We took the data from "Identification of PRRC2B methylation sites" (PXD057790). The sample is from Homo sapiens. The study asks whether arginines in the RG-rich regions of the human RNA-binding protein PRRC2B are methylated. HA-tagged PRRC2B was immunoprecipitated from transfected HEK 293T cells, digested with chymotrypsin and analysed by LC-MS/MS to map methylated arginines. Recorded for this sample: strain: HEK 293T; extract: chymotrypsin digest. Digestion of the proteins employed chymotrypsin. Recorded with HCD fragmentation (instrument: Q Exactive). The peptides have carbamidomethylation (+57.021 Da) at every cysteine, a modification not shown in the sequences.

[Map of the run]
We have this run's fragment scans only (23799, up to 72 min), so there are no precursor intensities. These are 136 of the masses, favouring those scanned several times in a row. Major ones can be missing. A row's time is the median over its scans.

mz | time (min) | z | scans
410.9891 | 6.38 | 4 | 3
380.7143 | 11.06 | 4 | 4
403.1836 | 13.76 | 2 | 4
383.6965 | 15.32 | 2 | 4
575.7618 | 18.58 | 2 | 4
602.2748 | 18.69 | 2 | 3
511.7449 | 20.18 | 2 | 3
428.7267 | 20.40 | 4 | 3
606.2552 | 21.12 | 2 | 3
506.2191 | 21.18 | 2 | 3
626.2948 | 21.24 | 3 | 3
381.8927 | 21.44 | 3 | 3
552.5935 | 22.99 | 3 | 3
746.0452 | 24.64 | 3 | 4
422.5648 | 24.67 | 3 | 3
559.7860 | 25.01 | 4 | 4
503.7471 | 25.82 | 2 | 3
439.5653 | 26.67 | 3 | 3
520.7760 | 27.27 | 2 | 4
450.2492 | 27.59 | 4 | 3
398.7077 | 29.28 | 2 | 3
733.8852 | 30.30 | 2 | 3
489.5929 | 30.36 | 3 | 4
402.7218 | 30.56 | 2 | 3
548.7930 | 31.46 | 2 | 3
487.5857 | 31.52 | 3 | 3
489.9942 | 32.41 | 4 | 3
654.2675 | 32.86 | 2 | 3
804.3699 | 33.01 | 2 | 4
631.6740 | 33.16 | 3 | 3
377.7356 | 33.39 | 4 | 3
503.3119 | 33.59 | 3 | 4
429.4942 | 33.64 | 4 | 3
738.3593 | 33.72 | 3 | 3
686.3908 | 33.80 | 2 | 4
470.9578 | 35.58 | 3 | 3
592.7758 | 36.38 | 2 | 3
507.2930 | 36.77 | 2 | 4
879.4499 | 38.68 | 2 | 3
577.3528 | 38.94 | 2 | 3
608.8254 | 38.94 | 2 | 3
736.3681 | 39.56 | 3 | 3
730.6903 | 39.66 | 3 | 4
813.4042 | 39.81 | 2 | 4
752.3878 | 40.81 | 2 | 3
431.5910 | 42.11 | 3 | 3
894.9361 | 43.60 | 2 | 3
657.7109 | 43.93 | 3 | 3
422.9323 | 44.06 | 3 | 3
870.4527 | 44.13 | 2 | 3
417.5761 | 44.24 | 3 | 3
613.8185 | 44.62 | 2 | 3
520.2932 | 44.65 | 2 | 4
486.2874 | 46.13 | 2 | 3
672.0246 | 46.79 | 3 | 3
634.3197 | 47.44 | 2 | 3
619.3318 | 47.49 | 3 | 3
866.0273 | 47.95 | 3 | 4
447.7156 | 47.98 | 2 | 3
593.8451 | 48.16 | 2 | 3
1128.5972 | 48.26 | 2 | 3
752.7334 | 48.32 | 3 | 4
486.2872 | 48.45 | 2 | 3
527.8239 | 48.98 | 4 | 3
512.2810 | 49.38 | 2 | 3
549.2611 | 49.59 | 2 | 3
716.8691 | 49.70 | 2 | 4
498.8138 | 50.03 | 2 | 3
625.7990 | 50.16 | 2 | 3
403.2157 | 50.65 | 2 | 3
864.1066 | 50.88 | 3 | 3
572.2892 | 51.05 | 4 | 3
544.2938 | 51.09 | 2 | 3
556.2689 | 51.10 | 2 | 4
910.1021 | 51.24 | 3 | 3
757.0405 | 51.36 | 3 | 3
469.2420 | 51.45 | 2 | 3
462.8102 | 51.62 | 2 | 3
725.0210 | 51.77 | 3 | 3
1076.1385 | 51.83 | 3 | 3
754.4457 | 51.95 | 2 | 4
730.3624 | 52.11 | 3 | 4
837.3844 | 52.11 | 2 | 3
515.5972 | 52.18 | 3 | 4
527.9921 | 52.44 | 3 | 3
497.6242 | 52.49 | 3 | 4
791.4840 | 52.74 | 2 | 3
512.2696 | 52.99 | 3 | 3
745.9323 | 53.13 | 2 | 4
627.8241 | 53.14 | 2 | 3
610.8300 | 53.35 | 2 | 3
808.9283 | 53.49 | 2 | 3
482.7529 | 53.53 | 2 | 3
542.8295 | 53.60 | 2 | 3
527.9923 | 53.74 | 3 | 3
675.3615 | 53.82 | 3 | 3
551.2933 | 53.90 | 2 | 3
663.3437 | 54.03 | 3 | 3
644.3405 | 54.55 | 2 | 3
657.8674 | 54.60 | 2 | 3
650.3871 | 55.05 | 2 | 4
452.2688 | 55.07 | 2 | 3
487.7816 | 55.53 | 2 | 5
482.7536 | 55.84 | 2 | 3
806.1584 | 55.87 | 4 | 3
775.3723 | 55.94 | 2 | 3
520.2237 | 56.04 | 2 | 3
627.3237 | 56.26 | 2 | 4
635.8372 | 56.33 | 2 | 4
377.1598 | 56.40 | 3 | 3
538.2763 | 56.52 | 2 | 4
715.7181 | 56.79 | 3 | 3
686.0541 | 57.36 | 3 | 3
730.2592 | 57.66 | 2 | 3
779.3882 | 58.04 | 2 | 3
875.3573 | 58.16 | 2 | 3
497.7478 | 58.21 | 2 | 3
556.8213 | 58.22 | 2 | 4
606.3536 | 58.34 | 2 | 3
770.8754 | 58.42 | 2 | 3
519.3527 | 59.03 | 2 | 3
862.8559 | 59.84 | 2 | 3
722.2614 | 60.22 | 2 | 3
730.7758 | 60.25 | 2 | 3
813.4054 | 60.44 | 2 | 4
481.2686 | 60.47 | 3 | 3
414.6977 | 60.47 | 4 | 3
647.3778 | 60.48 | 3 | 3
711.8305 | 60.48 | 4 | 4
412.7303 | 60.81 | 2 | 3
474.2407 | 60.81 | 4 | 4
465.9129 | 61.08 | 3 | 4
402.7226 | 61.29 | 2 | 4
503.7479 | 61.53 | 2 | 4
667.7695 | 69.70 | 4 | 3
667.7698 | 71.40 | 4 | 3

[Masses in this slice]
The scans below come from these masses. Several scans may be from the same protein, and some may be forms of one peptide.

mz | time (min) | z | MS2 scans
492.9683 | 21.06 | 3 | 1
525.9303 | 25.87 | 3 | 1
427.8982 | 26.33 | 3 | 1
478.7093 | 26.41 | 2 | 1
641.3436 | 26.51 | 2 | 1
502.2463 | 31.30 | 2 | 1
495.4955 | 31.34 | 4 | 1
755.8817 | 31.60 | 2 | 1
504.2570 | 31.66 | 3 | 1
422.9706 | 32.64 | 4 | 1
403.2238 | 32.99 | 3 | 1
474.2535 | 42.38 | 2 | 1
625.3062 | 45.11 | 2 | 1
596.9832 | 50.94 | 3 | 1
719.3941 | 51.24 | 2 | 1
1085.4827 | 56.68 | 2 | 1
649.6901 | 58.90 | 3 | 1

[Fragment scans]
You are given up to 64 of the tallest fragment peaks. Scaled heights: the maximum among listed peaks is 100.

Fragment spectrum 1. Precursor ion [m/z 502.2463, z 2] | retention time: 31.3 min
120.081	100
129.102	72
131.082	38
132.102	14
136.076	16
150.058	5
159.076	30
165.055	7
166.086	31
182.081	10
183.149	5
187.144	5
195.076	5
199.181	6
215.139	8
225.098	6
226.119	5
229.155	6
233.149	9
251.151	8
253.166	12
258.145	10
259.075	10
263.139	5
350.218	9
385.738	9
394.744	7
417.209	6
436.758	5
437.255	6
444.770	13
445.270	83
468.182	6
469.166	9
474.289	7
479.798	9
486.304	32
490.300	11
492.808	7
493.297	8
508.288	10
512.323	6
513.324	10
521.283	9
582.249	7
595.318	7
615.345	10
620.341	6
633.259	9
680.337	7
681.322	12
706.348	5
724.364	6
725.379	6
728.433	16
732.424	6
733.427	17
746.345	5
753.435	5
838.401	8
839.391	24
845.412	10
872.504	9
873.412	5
Call: SAVIHSENF [0.99]
Interpreted peaks: immonium F at 120.081; a2 at 131.082; b2 at 159.076; y1 at 166.086; b3 at 258.145; internal-VIH at 350.218; internal-HSEN at 468.182; b5 at 508.288; b6 at 595.318; y5 at 633.259; b7-H2O at 706.348; b7 at 724.364; y6 at 746.345; b8 at 838.401; y7 at 845.412

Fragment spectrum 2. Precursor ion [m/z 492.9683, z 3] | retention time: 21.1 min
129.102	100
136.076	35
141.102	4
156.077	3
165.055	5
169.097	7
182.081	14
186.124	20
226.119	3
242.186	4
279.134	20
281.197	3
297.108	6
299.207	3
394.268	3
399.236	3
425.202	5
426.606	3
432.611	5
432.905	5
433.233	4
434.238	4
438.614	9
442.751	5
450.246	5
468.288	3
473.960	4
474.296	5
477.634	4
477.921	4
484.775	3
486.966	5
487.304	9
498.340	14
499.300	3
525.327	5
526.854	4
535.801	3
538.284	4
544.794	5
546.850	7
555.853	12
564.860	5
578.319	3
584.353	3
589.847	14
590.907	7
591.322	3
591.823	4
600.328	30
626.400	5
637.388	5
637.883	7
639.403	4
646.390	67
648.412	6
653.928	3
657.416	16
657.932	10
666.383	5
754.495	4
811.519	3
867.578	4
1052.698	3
Call: GKLERVKKLKDY [0.99]
Interpreted peaks: immonium Y at 136.076; b3-H2O^2 at 141.102; b2-NH3 at 169.097; y1 at 182.081; b2 at 186.124; internal-KL at 242.186; b3-H2O at 281.197; y2 at 297.108; b3 at 299.207; internal-LER at 399.236; y3 at 425.202; y11^3 at 473.960; y11^3 M+1 at 474.296; parent-H2O^3 at 486.966; parent-H2O^3 M+1 at 487.304; y8^2 at 525.327; b9^2 at 526.854; y4 at 538.284; b5 at 584.353; y9^2 at 589.847; b10^2 at 590.907; y10-H2O^2 at 637.388; y10-NH3^2 at 637.883; b11-H2O^2 at 639.403; y10^2 at 646.390; b11^2 at 648.412; y5 at 666.383; b7 at 811.519; b9 at 1052.698

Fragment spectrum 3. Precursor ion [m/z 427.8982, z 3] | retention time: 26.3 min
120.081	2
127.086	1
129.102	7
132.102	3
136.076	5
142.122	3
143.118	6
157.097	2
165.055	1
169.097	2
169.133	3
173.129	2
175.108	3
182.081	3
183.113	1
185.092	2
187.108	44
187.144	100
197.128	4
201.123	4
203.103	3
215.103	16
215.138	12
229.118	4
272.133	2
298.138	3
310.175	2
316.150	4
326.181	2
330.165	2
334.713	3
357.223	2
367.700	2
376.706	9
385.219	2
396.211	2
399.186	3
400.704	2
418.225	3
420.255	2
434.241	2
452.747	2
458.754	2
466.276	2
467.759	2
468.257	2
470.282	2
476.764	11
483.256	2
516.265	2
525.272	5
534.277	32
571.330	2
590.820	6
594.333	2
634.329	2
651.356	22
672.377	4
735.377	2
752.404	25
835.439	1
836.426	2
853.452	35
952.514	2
Call: TLDVTTGQRKY [0.99]
Interpreted peaks: immonium Y at 136.076; internal-VT-CO at 173.129; internal-TT-CO at 175.108; y1 at 182.081; internal-VT-H2O at 183.113; internal-TT-H2O at 185.092; internal-DV-CO at 187.108; a2 at 187.144; b2-H2O at 197.128; internal-VT at 201.123; internal-TT at 203.103; internal-DV at 215.103; b2 at 215.138; internal-LD at 229.118; internal-DVT-H2O at 298.138; y2 at 310.175; internal-DVT at 316.150; y5^2 at 326.181; b3 at 330.165; y6-H2O^2 at 367.700; y6^2 at 376.706; y7-H2O^2 at 418.225; y3 at 466.276; y8-H2O^2 at 467.759; internal-GQRK at 470.282; y8^2 at 476.764; y9-H2O^2 at 525.272; y9^2 at 534.277; y10^2 at 590.820; y4 at 594.333; y5-NH3 at 634.329; y5 at 651.356; y6-NH3 at 735.377; y6 at 752.404; y7-H2O at 835.439; y7-NH3 at 836.426; y7 at 853.452; y8 at 952.514

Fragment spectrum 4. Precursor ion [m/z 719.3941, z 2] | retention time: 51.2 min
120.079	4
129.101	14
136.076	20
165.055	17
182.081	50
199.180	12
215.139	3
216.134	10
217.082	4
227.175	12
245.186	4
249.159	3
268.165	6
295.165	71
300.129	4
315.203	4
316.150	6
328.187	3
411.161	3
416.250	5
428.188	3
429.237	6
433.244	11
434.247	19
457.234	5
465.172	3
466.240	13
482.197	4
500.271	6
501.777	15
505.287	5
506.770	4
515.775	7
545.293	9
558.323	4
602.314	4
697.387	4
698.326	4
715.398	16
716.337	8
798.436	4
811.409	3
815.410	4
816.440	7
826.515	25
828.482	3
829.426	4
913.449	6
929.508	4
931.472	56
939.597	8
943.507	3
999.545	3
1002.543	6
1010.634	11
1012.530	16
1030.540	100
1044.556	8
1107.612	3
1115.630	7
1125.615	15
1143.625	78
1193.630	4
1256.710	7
Call: SKVTEGLTDVILY [0.99]
Interpreted peaks: immonium Y at 136.076; y1 at 182.081; internal-IL-CO at 199.180; internal-LT at 215.139; b2 at 216.134; internal-TD at 217.082; internal-IL at 227.175; y2 at 295.165; b3 at 315.203; internal-TDV at 316.150; internal-DVI at 328.187; b4 at 416.250; internal-LTDV at 429.237; b9-H2O^2 at 457.234; b9^2 at 466.240; b10-H2O^2 at 506.770; b10^2 at 515.775; b5 at 545.293; b6 at 602.314; b7-H2O at 697.387; b7 at 715.398; b8-H2O at 798.436; b8 at 816.440; b9 at 931.472; a10 at 1002.543; b10-H2O at 1012.530; b10 at 1030.540; a11 at 1115.630; b11-H2O at 1125.615; b11 at 1143.625; b12 at 1256.710

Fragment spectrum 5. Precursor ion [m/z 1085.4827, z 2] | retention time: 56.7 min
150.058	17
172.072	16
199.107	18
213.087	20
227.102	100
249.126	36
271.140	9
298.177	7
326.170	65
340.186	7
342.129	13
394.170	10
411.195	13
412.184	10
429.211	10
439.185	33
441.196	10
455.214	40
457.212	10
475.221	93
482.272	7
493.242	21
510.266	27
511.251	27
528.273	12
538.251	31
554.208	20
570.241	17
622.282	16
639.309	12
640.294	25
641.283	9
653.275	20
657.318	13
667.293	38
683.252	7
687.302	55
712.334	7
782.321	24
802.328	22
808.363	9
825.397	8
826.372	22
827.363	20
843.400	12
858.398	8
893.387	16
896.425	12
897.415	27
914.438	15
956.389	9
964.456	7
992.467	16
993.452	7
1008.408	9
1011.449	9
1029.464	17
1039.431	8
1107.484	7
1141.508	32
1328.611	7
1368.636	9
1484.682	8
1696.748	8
Call: GNVGTVEWADPIEDPDPEVM [0.99]
Interpreted peaks: y1 at 150.058; b2 at 172.072; internal-PE-CO at 199.107; internal-DP at 213.087; internal-PE at 227.102; y2 at 249.126; b3 at 271.140; internal-DPI at 326.170; internal-PIE at 340.186; internal-EDP at 342.129; b5-H2O at 411.195; b5-NH3 at 412.184; b5 at 429.211; internal-PDPE at 439.185; internal-DPEV at 441.196; internal-DPIE at 455.214; y4-H2O at 457.212; y4 at 475.221; b6-H2O at 510.266; b6-NH3 at 511.251; b6 at 528.273; internal-PDPEV at 538.251; b7-H2O at 639.309; b7-NH3 at 640.294; b7 at 657.318; internal-PIEDPD at 667.293; y6 at 687.302; y7 at 802.328; b8-H2O at 825.397; b8-NH3 at 826.372; b8 at 843.400; b9-H2O at 896.425; b9-NH3 at 897.415; b9 at 914.438; b10-H2O at 1011.449; b10 at 1029.464; y10 at 1141.508; b13 at 1368.636

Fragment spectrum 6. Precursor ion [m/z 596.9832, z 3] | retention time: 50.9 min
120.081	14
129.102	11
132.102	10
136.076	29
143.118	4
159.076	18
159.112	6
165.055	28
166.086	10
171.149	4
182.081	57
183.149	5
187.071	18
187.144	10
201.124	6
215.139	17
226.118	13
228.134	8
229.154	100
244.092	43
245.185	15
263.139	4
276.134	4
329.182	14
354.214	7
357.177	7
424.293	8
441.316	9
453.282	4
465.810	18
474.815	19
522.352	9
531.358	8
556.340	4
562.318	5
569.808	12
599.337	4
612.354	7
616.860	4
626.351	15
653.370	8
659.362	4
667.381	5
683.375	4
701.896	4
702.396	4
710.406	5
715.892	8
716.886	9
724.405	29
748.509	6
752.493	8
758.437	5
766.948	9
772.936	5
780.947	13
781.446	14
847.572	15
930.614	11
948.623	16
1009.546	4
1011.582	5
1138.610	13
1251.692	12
Call: DAGLPQKVAEKLDEIY [0.90]
Interpreted peaks: immonium Y at 136.076; a2 at 159.076; y1 at 182.081; b2 at 187.071; b3 at 244.092; a4 at 329.182; internal-PQK at 354.214; b4 at 357.177; internal-PQKV at 453.282; y11-H2O^2 at 659.362; b13^2 at 683.375; y12^2 at 716.886

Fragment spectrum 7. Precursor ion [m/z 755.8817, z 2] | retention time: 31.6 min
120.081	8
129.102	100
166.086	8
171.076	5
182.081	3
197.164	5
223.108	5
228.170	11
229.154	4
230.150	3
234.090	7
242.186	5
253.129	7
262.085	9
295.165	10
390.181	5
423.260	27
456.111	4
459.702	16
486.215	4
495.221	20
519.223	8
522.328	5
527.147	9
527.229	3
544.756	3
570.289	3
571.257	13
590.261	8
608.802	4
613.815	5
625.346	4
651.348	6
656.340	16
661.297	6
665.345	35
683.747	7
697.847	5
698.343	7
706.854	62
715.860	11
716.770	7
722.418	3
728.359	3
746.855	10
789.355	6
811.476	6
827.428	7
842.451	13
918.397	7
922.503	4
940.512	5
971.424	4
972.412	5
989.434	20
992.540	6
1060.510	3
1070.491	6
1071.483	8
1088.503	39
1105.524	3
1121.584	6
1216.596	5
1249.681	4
Call: CTKEAAQEAVKLY [0.99]
Interpreted peaks: y1 at 182.081; internal-VK at 228.170; internal-TK at 230.150; a2 at 234.090; internal-KL at 242.186; b2 at 262.085; y2 at 295.165; b3 at 390.181; y3 at 423.260; b8^2 at 459.702; b9-H2O^2 at 486.215; b9^2 at 495.221; b4 at 519.223; y4 at 522.328; b10^2 at 544.756; b5 at 590.261; b11^2 at 608.802; y11^2 at 625.346; b12-H2O^2 at 656.340; b6 at 661.297; b12^2 at 665.345; b7 at 789.355; b8 at 918.397; b9-H2O at 971.424; b9-NH3 at 972.412; b9 at 989.434; y9 at 992.540; a10 at 1060.510; b10-H2O at 1070.491; b10-NH3 at 1071.483; b10 at 1088.503; y10 at 1121.584; b11 at 1216.596; y11 at 1249.681

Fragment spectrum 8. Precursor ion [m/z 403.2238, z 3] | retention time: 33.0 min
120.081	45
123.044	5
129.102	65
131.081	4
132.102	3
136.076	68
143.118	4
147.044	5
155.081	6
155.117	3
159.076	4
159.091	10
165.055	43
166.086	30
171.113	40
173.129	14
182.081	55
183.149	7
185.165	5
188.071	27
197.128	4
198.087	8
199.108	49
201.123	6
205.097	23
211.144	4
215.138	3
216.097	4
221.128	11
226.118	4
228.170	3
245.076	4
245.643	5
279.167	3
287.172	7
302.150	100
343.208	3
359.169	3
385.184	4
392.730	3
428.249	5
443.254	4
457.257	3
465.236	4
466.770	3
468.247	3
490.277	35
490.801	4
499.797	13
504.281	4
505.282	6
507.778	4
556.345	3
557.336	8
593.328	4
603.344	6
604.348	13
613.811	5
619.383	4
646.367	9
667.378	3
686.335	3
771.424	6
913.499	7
Call: KVAEKLDEIY [0.95]
Interpreted peaks: immonium Y at 136.076; y1 at 182.081; b2-NH3 at 211.144; b2 at 228.170; b7^2 at 392.730; b4 at 428.249; b8^2 at 457.257; b9-NH3^2 at 505.282; b5 at 556.345; b8 at 913.499

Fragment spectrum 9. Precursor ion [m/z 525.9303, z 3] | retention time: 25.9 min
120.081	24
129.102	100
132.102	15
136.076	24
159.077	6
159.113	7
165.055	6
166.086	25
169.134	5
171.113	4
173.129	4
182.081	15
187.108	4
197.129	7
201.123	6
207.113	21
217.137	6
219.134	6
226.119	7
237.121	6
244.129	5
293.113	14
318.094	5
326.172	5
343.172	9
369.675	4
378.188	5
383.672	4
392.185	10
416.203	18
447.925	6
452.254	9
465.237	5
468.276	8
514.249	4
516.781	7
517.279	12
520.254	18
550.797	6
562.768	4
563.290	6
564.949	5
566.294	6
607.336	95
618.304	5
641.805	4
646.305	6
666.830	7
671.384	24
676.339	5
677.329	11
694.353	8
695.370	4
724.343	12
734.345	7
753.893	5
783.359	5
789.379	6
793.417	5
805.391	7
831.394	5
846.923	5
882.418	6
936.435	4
Call: KDSDLSHVQNKSAF [0.99]
Interpreted peaks: immonium F at 120.081; y1 at 166.086; b2-H2O at 226.119; y2 at 237.121; b2 at 244.129; internal-DSD at 318.094; b7-NH3^2 at 383.672; b7^2 at 392.185; y4 at 452.254; parent-NH3^3 at 520.254; b10^2 at 562.768; y5 at 566.294; b11-NH3^2 at 618.304; b6 at 646.305; y12^2 at 666.830; y6-H2O at 676.339; y6-NH3 at 677.329; y6 at 694.353; y13^2 at 724.343; b7 at 783.359; y7 at 793.417; b8 at 882.418

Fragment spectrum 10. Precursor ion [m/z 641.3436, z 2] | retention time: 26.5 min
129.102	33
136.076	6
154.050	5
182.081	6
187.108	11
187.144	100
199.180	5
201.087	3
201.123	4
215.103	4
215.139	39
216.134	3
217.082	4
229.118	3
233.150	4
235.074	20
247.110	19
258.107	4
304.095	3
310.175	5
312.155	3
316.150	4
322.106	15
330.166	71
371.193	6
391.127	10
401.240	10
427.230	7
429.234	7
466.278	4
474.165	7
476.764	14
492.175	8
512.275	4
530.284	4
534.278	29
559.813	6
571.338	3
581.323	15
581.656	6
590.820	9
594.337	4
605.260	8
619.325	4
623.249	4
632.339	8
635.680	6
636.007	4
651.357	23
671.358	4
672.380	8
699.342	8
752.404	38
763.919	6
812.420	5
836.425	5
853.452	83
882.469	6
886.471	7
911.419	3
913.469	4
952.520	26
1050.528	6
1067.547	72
The same neutral mass as scan 3, at another charge and at about the same time. Shared peaks include scan 3's y4, y5, y6, y7, y8, y8^2, y9^2 and y10^2.
Call: TLDVTTGQRKY [0.99]
Interpreted peaks: immonium Y at 136.076; y1 at 182.081; internal-DV-CO at 187.108; a2 at 187.144; internal-VT at 201.123; internal-DV at 215.103; b2 at 215.139; internal-LD at 229.118; y2 at 310.175; b3-H2O at 312.155; internal-DVT at 316.150; b3 at 330.166; a4 at 401.240; y7^2 at 427.230; b4 at 429.234; y3 at 466.278; y8^2 at 476.764; b5-H2O at 512.275; b5 at 530.284; y9^2 at 534.278; y10^2 at 590.820; y4 at 594.337; parent-H2O^2 at 632.339; y5 at 651.357; y6 at 752.404; y7-NH3 at 836.425; y7 at 853.452; y8 at 952.520; y9-NH3 at 1050.528; y9 at 1067.547

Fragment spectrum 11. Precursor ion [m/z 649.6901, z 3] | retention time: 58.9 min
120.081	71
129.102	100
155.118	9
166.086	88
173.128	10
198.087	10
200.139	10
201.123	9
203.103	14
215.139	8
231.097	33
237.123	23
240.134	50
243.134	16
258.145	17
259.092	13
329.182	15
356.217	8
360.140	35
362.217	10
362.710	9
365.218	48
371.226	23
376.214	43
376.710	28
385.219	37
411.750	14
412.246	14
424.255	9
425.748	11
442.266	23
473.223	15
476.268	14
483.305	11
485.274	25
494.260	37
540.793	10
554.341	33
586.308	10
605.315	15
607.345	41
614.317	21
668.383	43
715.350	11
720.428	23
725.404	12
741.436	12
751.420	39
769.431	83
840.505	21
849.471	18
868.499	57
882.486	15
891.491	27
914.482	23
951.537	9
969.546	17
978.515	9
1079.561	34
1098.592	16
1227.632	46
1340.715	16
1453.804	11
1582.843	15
Call: VRNLANTVTEEILEKAF [0.99]
Interpreted peaks: b2-NH3^2 at 120.081; y1 at 166.086; internal-TV-CO at 173.128; internal-KA at 200.139; internal-TV at 201.123; internal-TE-CO at 203.103; internal-EI-CO at 215.139; internal-TE at 231.097; y2 at 237.123; internal-EK-H2O at 240.134; internal-EI at 243.134; internal-EK at 258.145; internal-EE at 259.092; internal-EKA at 329.182; internal-EIL at 356.217; internal-TEE at 360.140; y3 at 365.218; internal-LEK at 371.226; b7-H2O^2 at 376.214; b7-NH3^2 at 376.710; b7^2 at 385.219; b8-H2O^2 at 425.748; internal-LEKA at 442.266; internal-TEEI at 473.223; b9-H2O^2 at 476.268; b4 at 483.305; b9^2 at 485.274; y4 at 494.260; b10-H2O^2 at 540.793; b5 at 554.341; b11-H2O^2 at 605.315; y5 at 607.345; b11^2 at 614.317; b6 at 668.383; y6 at 720.428; a7 at 741.436; b7-H2O at 751.420; b7 at 769.431; a8 at 840.505; y7 at 849.471; b8 at 868.499; b16-H2O^2 at 882.486; b16^2 at 891.491; b9-H2O at 951.537; b9 at 969.546; y8 at 978.515; y9 at 1079.561; b10 at 1098.592; b11 at 1227.632; b12 at 1340.715; b13 at 1453.804; b14 at 1582.843

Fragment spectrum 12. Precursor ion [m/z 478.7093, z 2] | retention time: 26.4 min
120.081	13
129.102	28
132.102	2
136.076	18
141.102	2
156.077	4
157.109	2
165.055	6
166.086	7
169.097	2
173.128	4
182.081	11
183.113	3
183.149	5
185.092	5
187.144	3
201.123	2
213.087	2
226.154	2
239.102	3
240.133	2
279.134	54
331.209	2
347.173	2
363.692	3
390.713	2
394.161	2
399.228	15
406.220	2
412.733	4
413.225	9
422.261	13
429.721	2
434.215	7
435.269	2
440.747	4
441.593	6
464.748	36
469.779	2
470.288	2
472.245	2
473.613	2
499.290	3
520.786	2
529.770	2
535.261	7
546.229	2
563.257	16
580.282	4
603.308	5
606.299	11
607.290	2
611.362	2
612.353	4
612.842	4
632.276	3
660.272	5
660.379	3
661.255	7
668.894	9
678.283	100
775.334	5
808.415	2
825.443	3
Call: RGGYEDPY [0.99]
Interpreted peaks: immonium Y at 136.076; y1 at 182.081; internal-DP-CO at 185.092; internal-DP at 213.087; y2 at 279.134; y3 at 394.161; a4 at 406.220; b4 at 434.215; a5 at 535.261; b5-NH3 at 546.229; b5 at 563.257; b6-H2O at 660.272; b6-NH3 at 661.255; b6 at 678.283; b7 at 775.334

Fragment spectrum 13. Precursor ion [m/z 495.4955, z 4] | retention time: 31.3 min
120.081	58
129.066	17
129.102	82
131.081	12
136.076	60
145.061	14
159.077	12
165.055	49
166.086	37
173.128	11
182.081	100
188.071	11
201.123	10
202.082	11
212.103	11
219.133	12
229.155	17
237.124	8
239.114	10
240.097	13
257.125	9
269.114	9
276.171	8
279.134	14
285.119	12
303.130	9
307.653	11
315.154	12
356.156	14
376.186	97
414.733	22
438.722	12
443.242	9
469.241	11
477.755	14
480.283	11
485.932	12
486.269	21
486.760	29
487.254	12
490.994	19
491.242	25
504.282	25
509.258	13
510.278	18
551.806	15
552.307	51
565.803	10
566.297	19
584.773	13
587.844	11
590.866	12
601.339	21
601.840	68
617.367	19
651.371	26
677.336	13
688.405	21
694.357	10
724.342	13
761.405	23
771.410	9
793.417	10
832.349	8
Relative to scan 9, the neutral mass is about 403.18 Da heavier. Shared peaks include that scan's y1, y2, y5, y6, y7 and y13^2.
Call: QQFKDSDLSHVQNKSAF [0.99]
Interpreted peaks: immonium F at 120.081; y1 at 166.086; y2 at 237.124; b2-H2O at 239.114; b2-NH3 at 240.097; b2 at 257.125; b5-H2O^2 at 315.154; parent-H2O^4 at 490.994; parent-NH3^4 at 491.242; y9^2 at 509.258; y10^2 at 565.803; y5 at 566.297; b10-H2O^2 at 584.773; y6-NH3 at 677.336; y6 at 694.357; y13^2 at 724.342; y7 at 793.417; b7-NH3 at 832.349
Probably mixed in: SGGTALKPPY [z=2] - b2 at 145.061; y1 at 182.081; b3 at 202.082; y2 at 279.134; b4 at 303.130; y3 at 376.186; b6 at 487.254; y4 at 504.282; y5 at 617.367; y6 at 688.405

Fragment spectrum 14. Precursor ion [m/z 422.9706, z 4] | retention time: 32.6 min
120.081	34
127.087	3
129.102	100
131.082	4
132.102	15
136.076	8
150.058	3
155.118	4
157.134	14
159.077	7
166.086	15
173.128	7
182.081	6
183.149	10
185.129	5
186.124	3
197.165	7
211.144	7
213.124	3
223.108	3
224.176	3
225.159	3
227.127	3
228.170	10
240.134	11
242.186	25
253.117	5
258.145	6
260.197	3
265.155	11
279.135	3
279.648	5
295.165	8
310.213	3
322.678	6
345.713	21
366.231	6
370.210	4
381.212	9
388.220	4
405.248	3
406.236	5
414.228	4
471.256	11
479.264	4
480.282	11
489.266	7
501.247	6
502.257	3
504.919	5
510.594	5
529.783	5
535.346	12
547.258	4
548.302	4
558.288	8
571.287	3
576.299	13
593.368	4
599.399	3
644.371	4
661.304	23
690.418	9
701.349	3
Call: KDSDLSHVQNKSAFL [0.60]
Interpreted peaks: immonium F at 120.081; y1 at 132.102; b3^2 at 166.086; y5-NH3 at 548.302

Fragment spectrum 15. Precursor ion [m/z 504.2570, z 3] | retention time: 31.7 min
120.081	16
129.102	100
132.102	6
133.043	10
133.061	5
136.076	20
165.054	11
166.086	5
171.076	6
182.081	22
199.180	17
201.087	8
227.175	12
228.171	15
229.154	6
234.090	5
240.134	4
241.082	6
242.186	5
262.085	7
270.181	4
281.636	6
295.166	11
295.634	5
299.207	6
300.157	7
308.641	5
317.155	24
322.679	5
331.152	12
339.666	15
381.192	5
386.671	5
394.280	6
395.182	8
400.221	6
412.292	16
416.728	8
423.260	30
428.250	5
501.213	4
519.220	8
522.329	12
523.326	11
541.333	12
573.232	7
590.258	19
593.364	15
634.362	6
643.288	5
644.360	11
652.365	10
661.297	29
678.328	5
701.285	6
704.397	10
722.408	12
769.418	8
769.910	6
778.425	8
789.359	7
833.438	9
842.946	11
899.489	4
Same neutral mass as scan 7, in a different charge state and at about the same time. Recurring here: that scan's b4, b5, b6, b7, y1, y2, y3 and y4.
Call: CTKEAAQEAVKLY [0.99]
Interpreted peaks: a1 at 133.043; immonium Y at 136.076; y1 at 182.081; a2 at 234.090; b2 at 262.085; y2 at 295.166; b5^2 at 295.634; internal-AVK at 299.207; internal-EAV at 300.157; b6^2 at 331.152; b7-NH3^2 at 386.671; b7^2 at 395.182; internal-KEAA at 400.221; internal-AVKL at 412.292; y7-H2O^2 at 416.728; y3 at 423.260; internal-EAVK at 428.250; b4-H2O at 501.213; b4 at 519.220; y4 at 522.329; b5-NH3 at 573.232; b5 at 590.258; y5 at 593.364; b6-H2O at 643.288; b6 at 661.297; y6-H2O at 704.397; y6 at 722.408; b7 at 789.359; y7-NH3 at 833.438

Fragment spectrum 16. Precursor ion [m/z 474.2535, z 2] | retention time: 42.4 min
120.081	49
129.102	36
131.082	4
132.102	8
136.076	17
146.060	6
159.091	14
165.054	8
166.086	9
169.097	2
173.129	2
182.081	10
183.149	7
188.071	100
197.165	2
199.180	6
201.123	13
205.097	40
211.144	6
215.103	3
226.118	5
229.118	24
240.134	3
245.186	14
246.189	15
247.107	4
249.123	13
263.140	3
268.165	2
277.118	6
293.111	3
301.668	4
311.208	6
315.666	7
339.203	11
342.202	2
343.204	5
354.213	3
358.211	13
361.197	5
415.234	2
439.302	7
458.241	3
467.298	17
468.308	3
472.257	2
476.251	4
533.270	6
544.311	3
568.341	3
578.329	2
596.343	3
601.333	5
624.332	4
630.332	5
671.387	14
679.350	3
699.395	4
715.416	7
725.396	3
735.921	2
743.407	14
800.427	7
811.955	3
Call: FEKAGPIW [0.99]
Interpreted peaks: immonium F at 120.081; immonium W at 159.091; y1 at 205.097; internal-AGP at 226.118; a2 at 249.123; internal-GPI at 268.165; b2 at 277.118; b6^2 at 315.666; internal-AGPI at 339.203; internal-KAGP at 354.213; y3 at 415.234; b4-H2O at 458.241; y4 at 472.257; b4 at 476.251; b5 at 533.270; b6 at 630.332; y6 at 671.387; a7 at 715.416; b7-H2O at 725.396; b7 at 743.407; y7 at 800.427

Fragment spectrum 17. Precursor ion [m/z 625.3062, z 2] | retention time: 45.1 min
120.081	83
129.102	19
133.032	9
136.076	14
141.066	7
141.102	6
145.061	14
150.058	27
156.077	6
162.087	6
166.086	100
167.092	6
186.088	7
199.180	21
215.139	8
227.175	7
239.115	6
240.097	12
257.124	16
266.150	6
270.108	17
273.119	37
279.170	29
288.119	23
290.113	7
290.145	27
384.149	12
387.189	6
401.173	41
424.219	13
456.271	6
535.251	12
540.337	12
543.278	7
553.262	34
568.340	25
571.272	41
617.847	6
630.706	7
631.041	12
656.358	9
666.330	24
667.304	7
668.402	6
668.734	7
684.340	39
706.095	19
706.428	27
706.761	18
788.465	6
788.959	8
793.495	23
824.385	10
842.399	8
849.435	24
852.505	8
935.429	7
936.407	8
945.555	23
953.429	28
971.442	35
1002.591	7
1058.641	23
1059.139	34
Call: SGQQPSVGTEIF [0.99]
Interpreted peaks: immonium F at 120.081; b2 at 145.061; y1 at 166.086; y1 M+1 at 167.092; internal-GQ at 186.088; internal-QQ at 257.124; internal-GTE-H2O at 270.108; b3 at 273.119; y2 at 279.170; internal-GTE at 288.119; b4-NH3 at 384.149; internal-VGTE at 387.189; b4 at 401.173; internal-PSVGTE at 571.272; b7-NH3 at 667.304; b9-H2O at 824.385; b9 at 842.399; y8 at 849.435; b10-H2O at 953.429; b10 at 971.442

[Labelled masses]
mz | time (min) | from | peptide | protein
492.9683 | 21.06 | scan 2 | GKLERVKKLKDY | SYNCRIP (or a close relative)
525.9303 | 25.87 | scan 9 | KDSDLSHVQNKSAF | SYNCRIP
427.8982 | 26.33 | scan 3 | TLDVTTGQRKY | SYNCRIP (or a close relative)
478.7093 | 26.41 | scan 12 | RGGYEDPY | SYNCRIP (or a close relative)
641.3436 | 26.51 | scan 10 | TLDVTTGQRKY | SYNCRIP (or a close relative)
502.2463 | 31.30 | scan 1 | SAVIHSENF | SYNCRIP
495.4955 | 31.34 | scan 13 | QQFKDSDLSHVQNKSAF | SYNCRIP
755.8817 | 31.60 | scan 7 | CTKEAAQEAVKLY | SYNCRIP
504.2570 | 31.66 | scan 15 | CTKEAAQEAVKLY | SYNCRIP
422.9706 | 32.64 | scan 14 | KDSDLSHVQNKSAFL (uncertain) | SYNCRIP, if the peptide is right
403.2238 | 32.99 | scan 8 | KVAEKLDEIY | SYNCRIP
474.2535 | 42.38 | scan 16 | FEKAGPIW | SYNCRIP (or a close relative)
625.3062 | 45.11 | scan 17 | SGQQPSVGTEIF | SYNCRIP
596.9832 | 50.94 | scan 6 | DAGLPQKVAEKLDEIY | SYNCRIP
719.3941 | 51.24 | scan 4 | SKVTEGLTDVILY | SYNCRIP
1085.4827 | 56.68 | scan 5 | GNVGTVEWADPIEDPDPEVM | SYNCRIP
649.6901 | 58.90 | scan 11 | VRNLANTVTEEILEKAF | SYNCRIP

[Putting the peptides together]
- Scans 1, 2, 3, 4, 5, 6, 7, 8, 9, 10, 11, 12, 13, 15, 16 and 17: 14 peptides of Heterogeneous nuclear ribonucleoprotein Q (SYNCRIP, O60506). These scans cover residues 19-27, 32-47, 78-94, 134-144, 154-165, 182-189, 211-223, 264-276, 315-334, 342-358, 362-373 and 478-485 of its 623 residues. 4 of the peptides could also come from a close relative. Scan 14 may belong here too.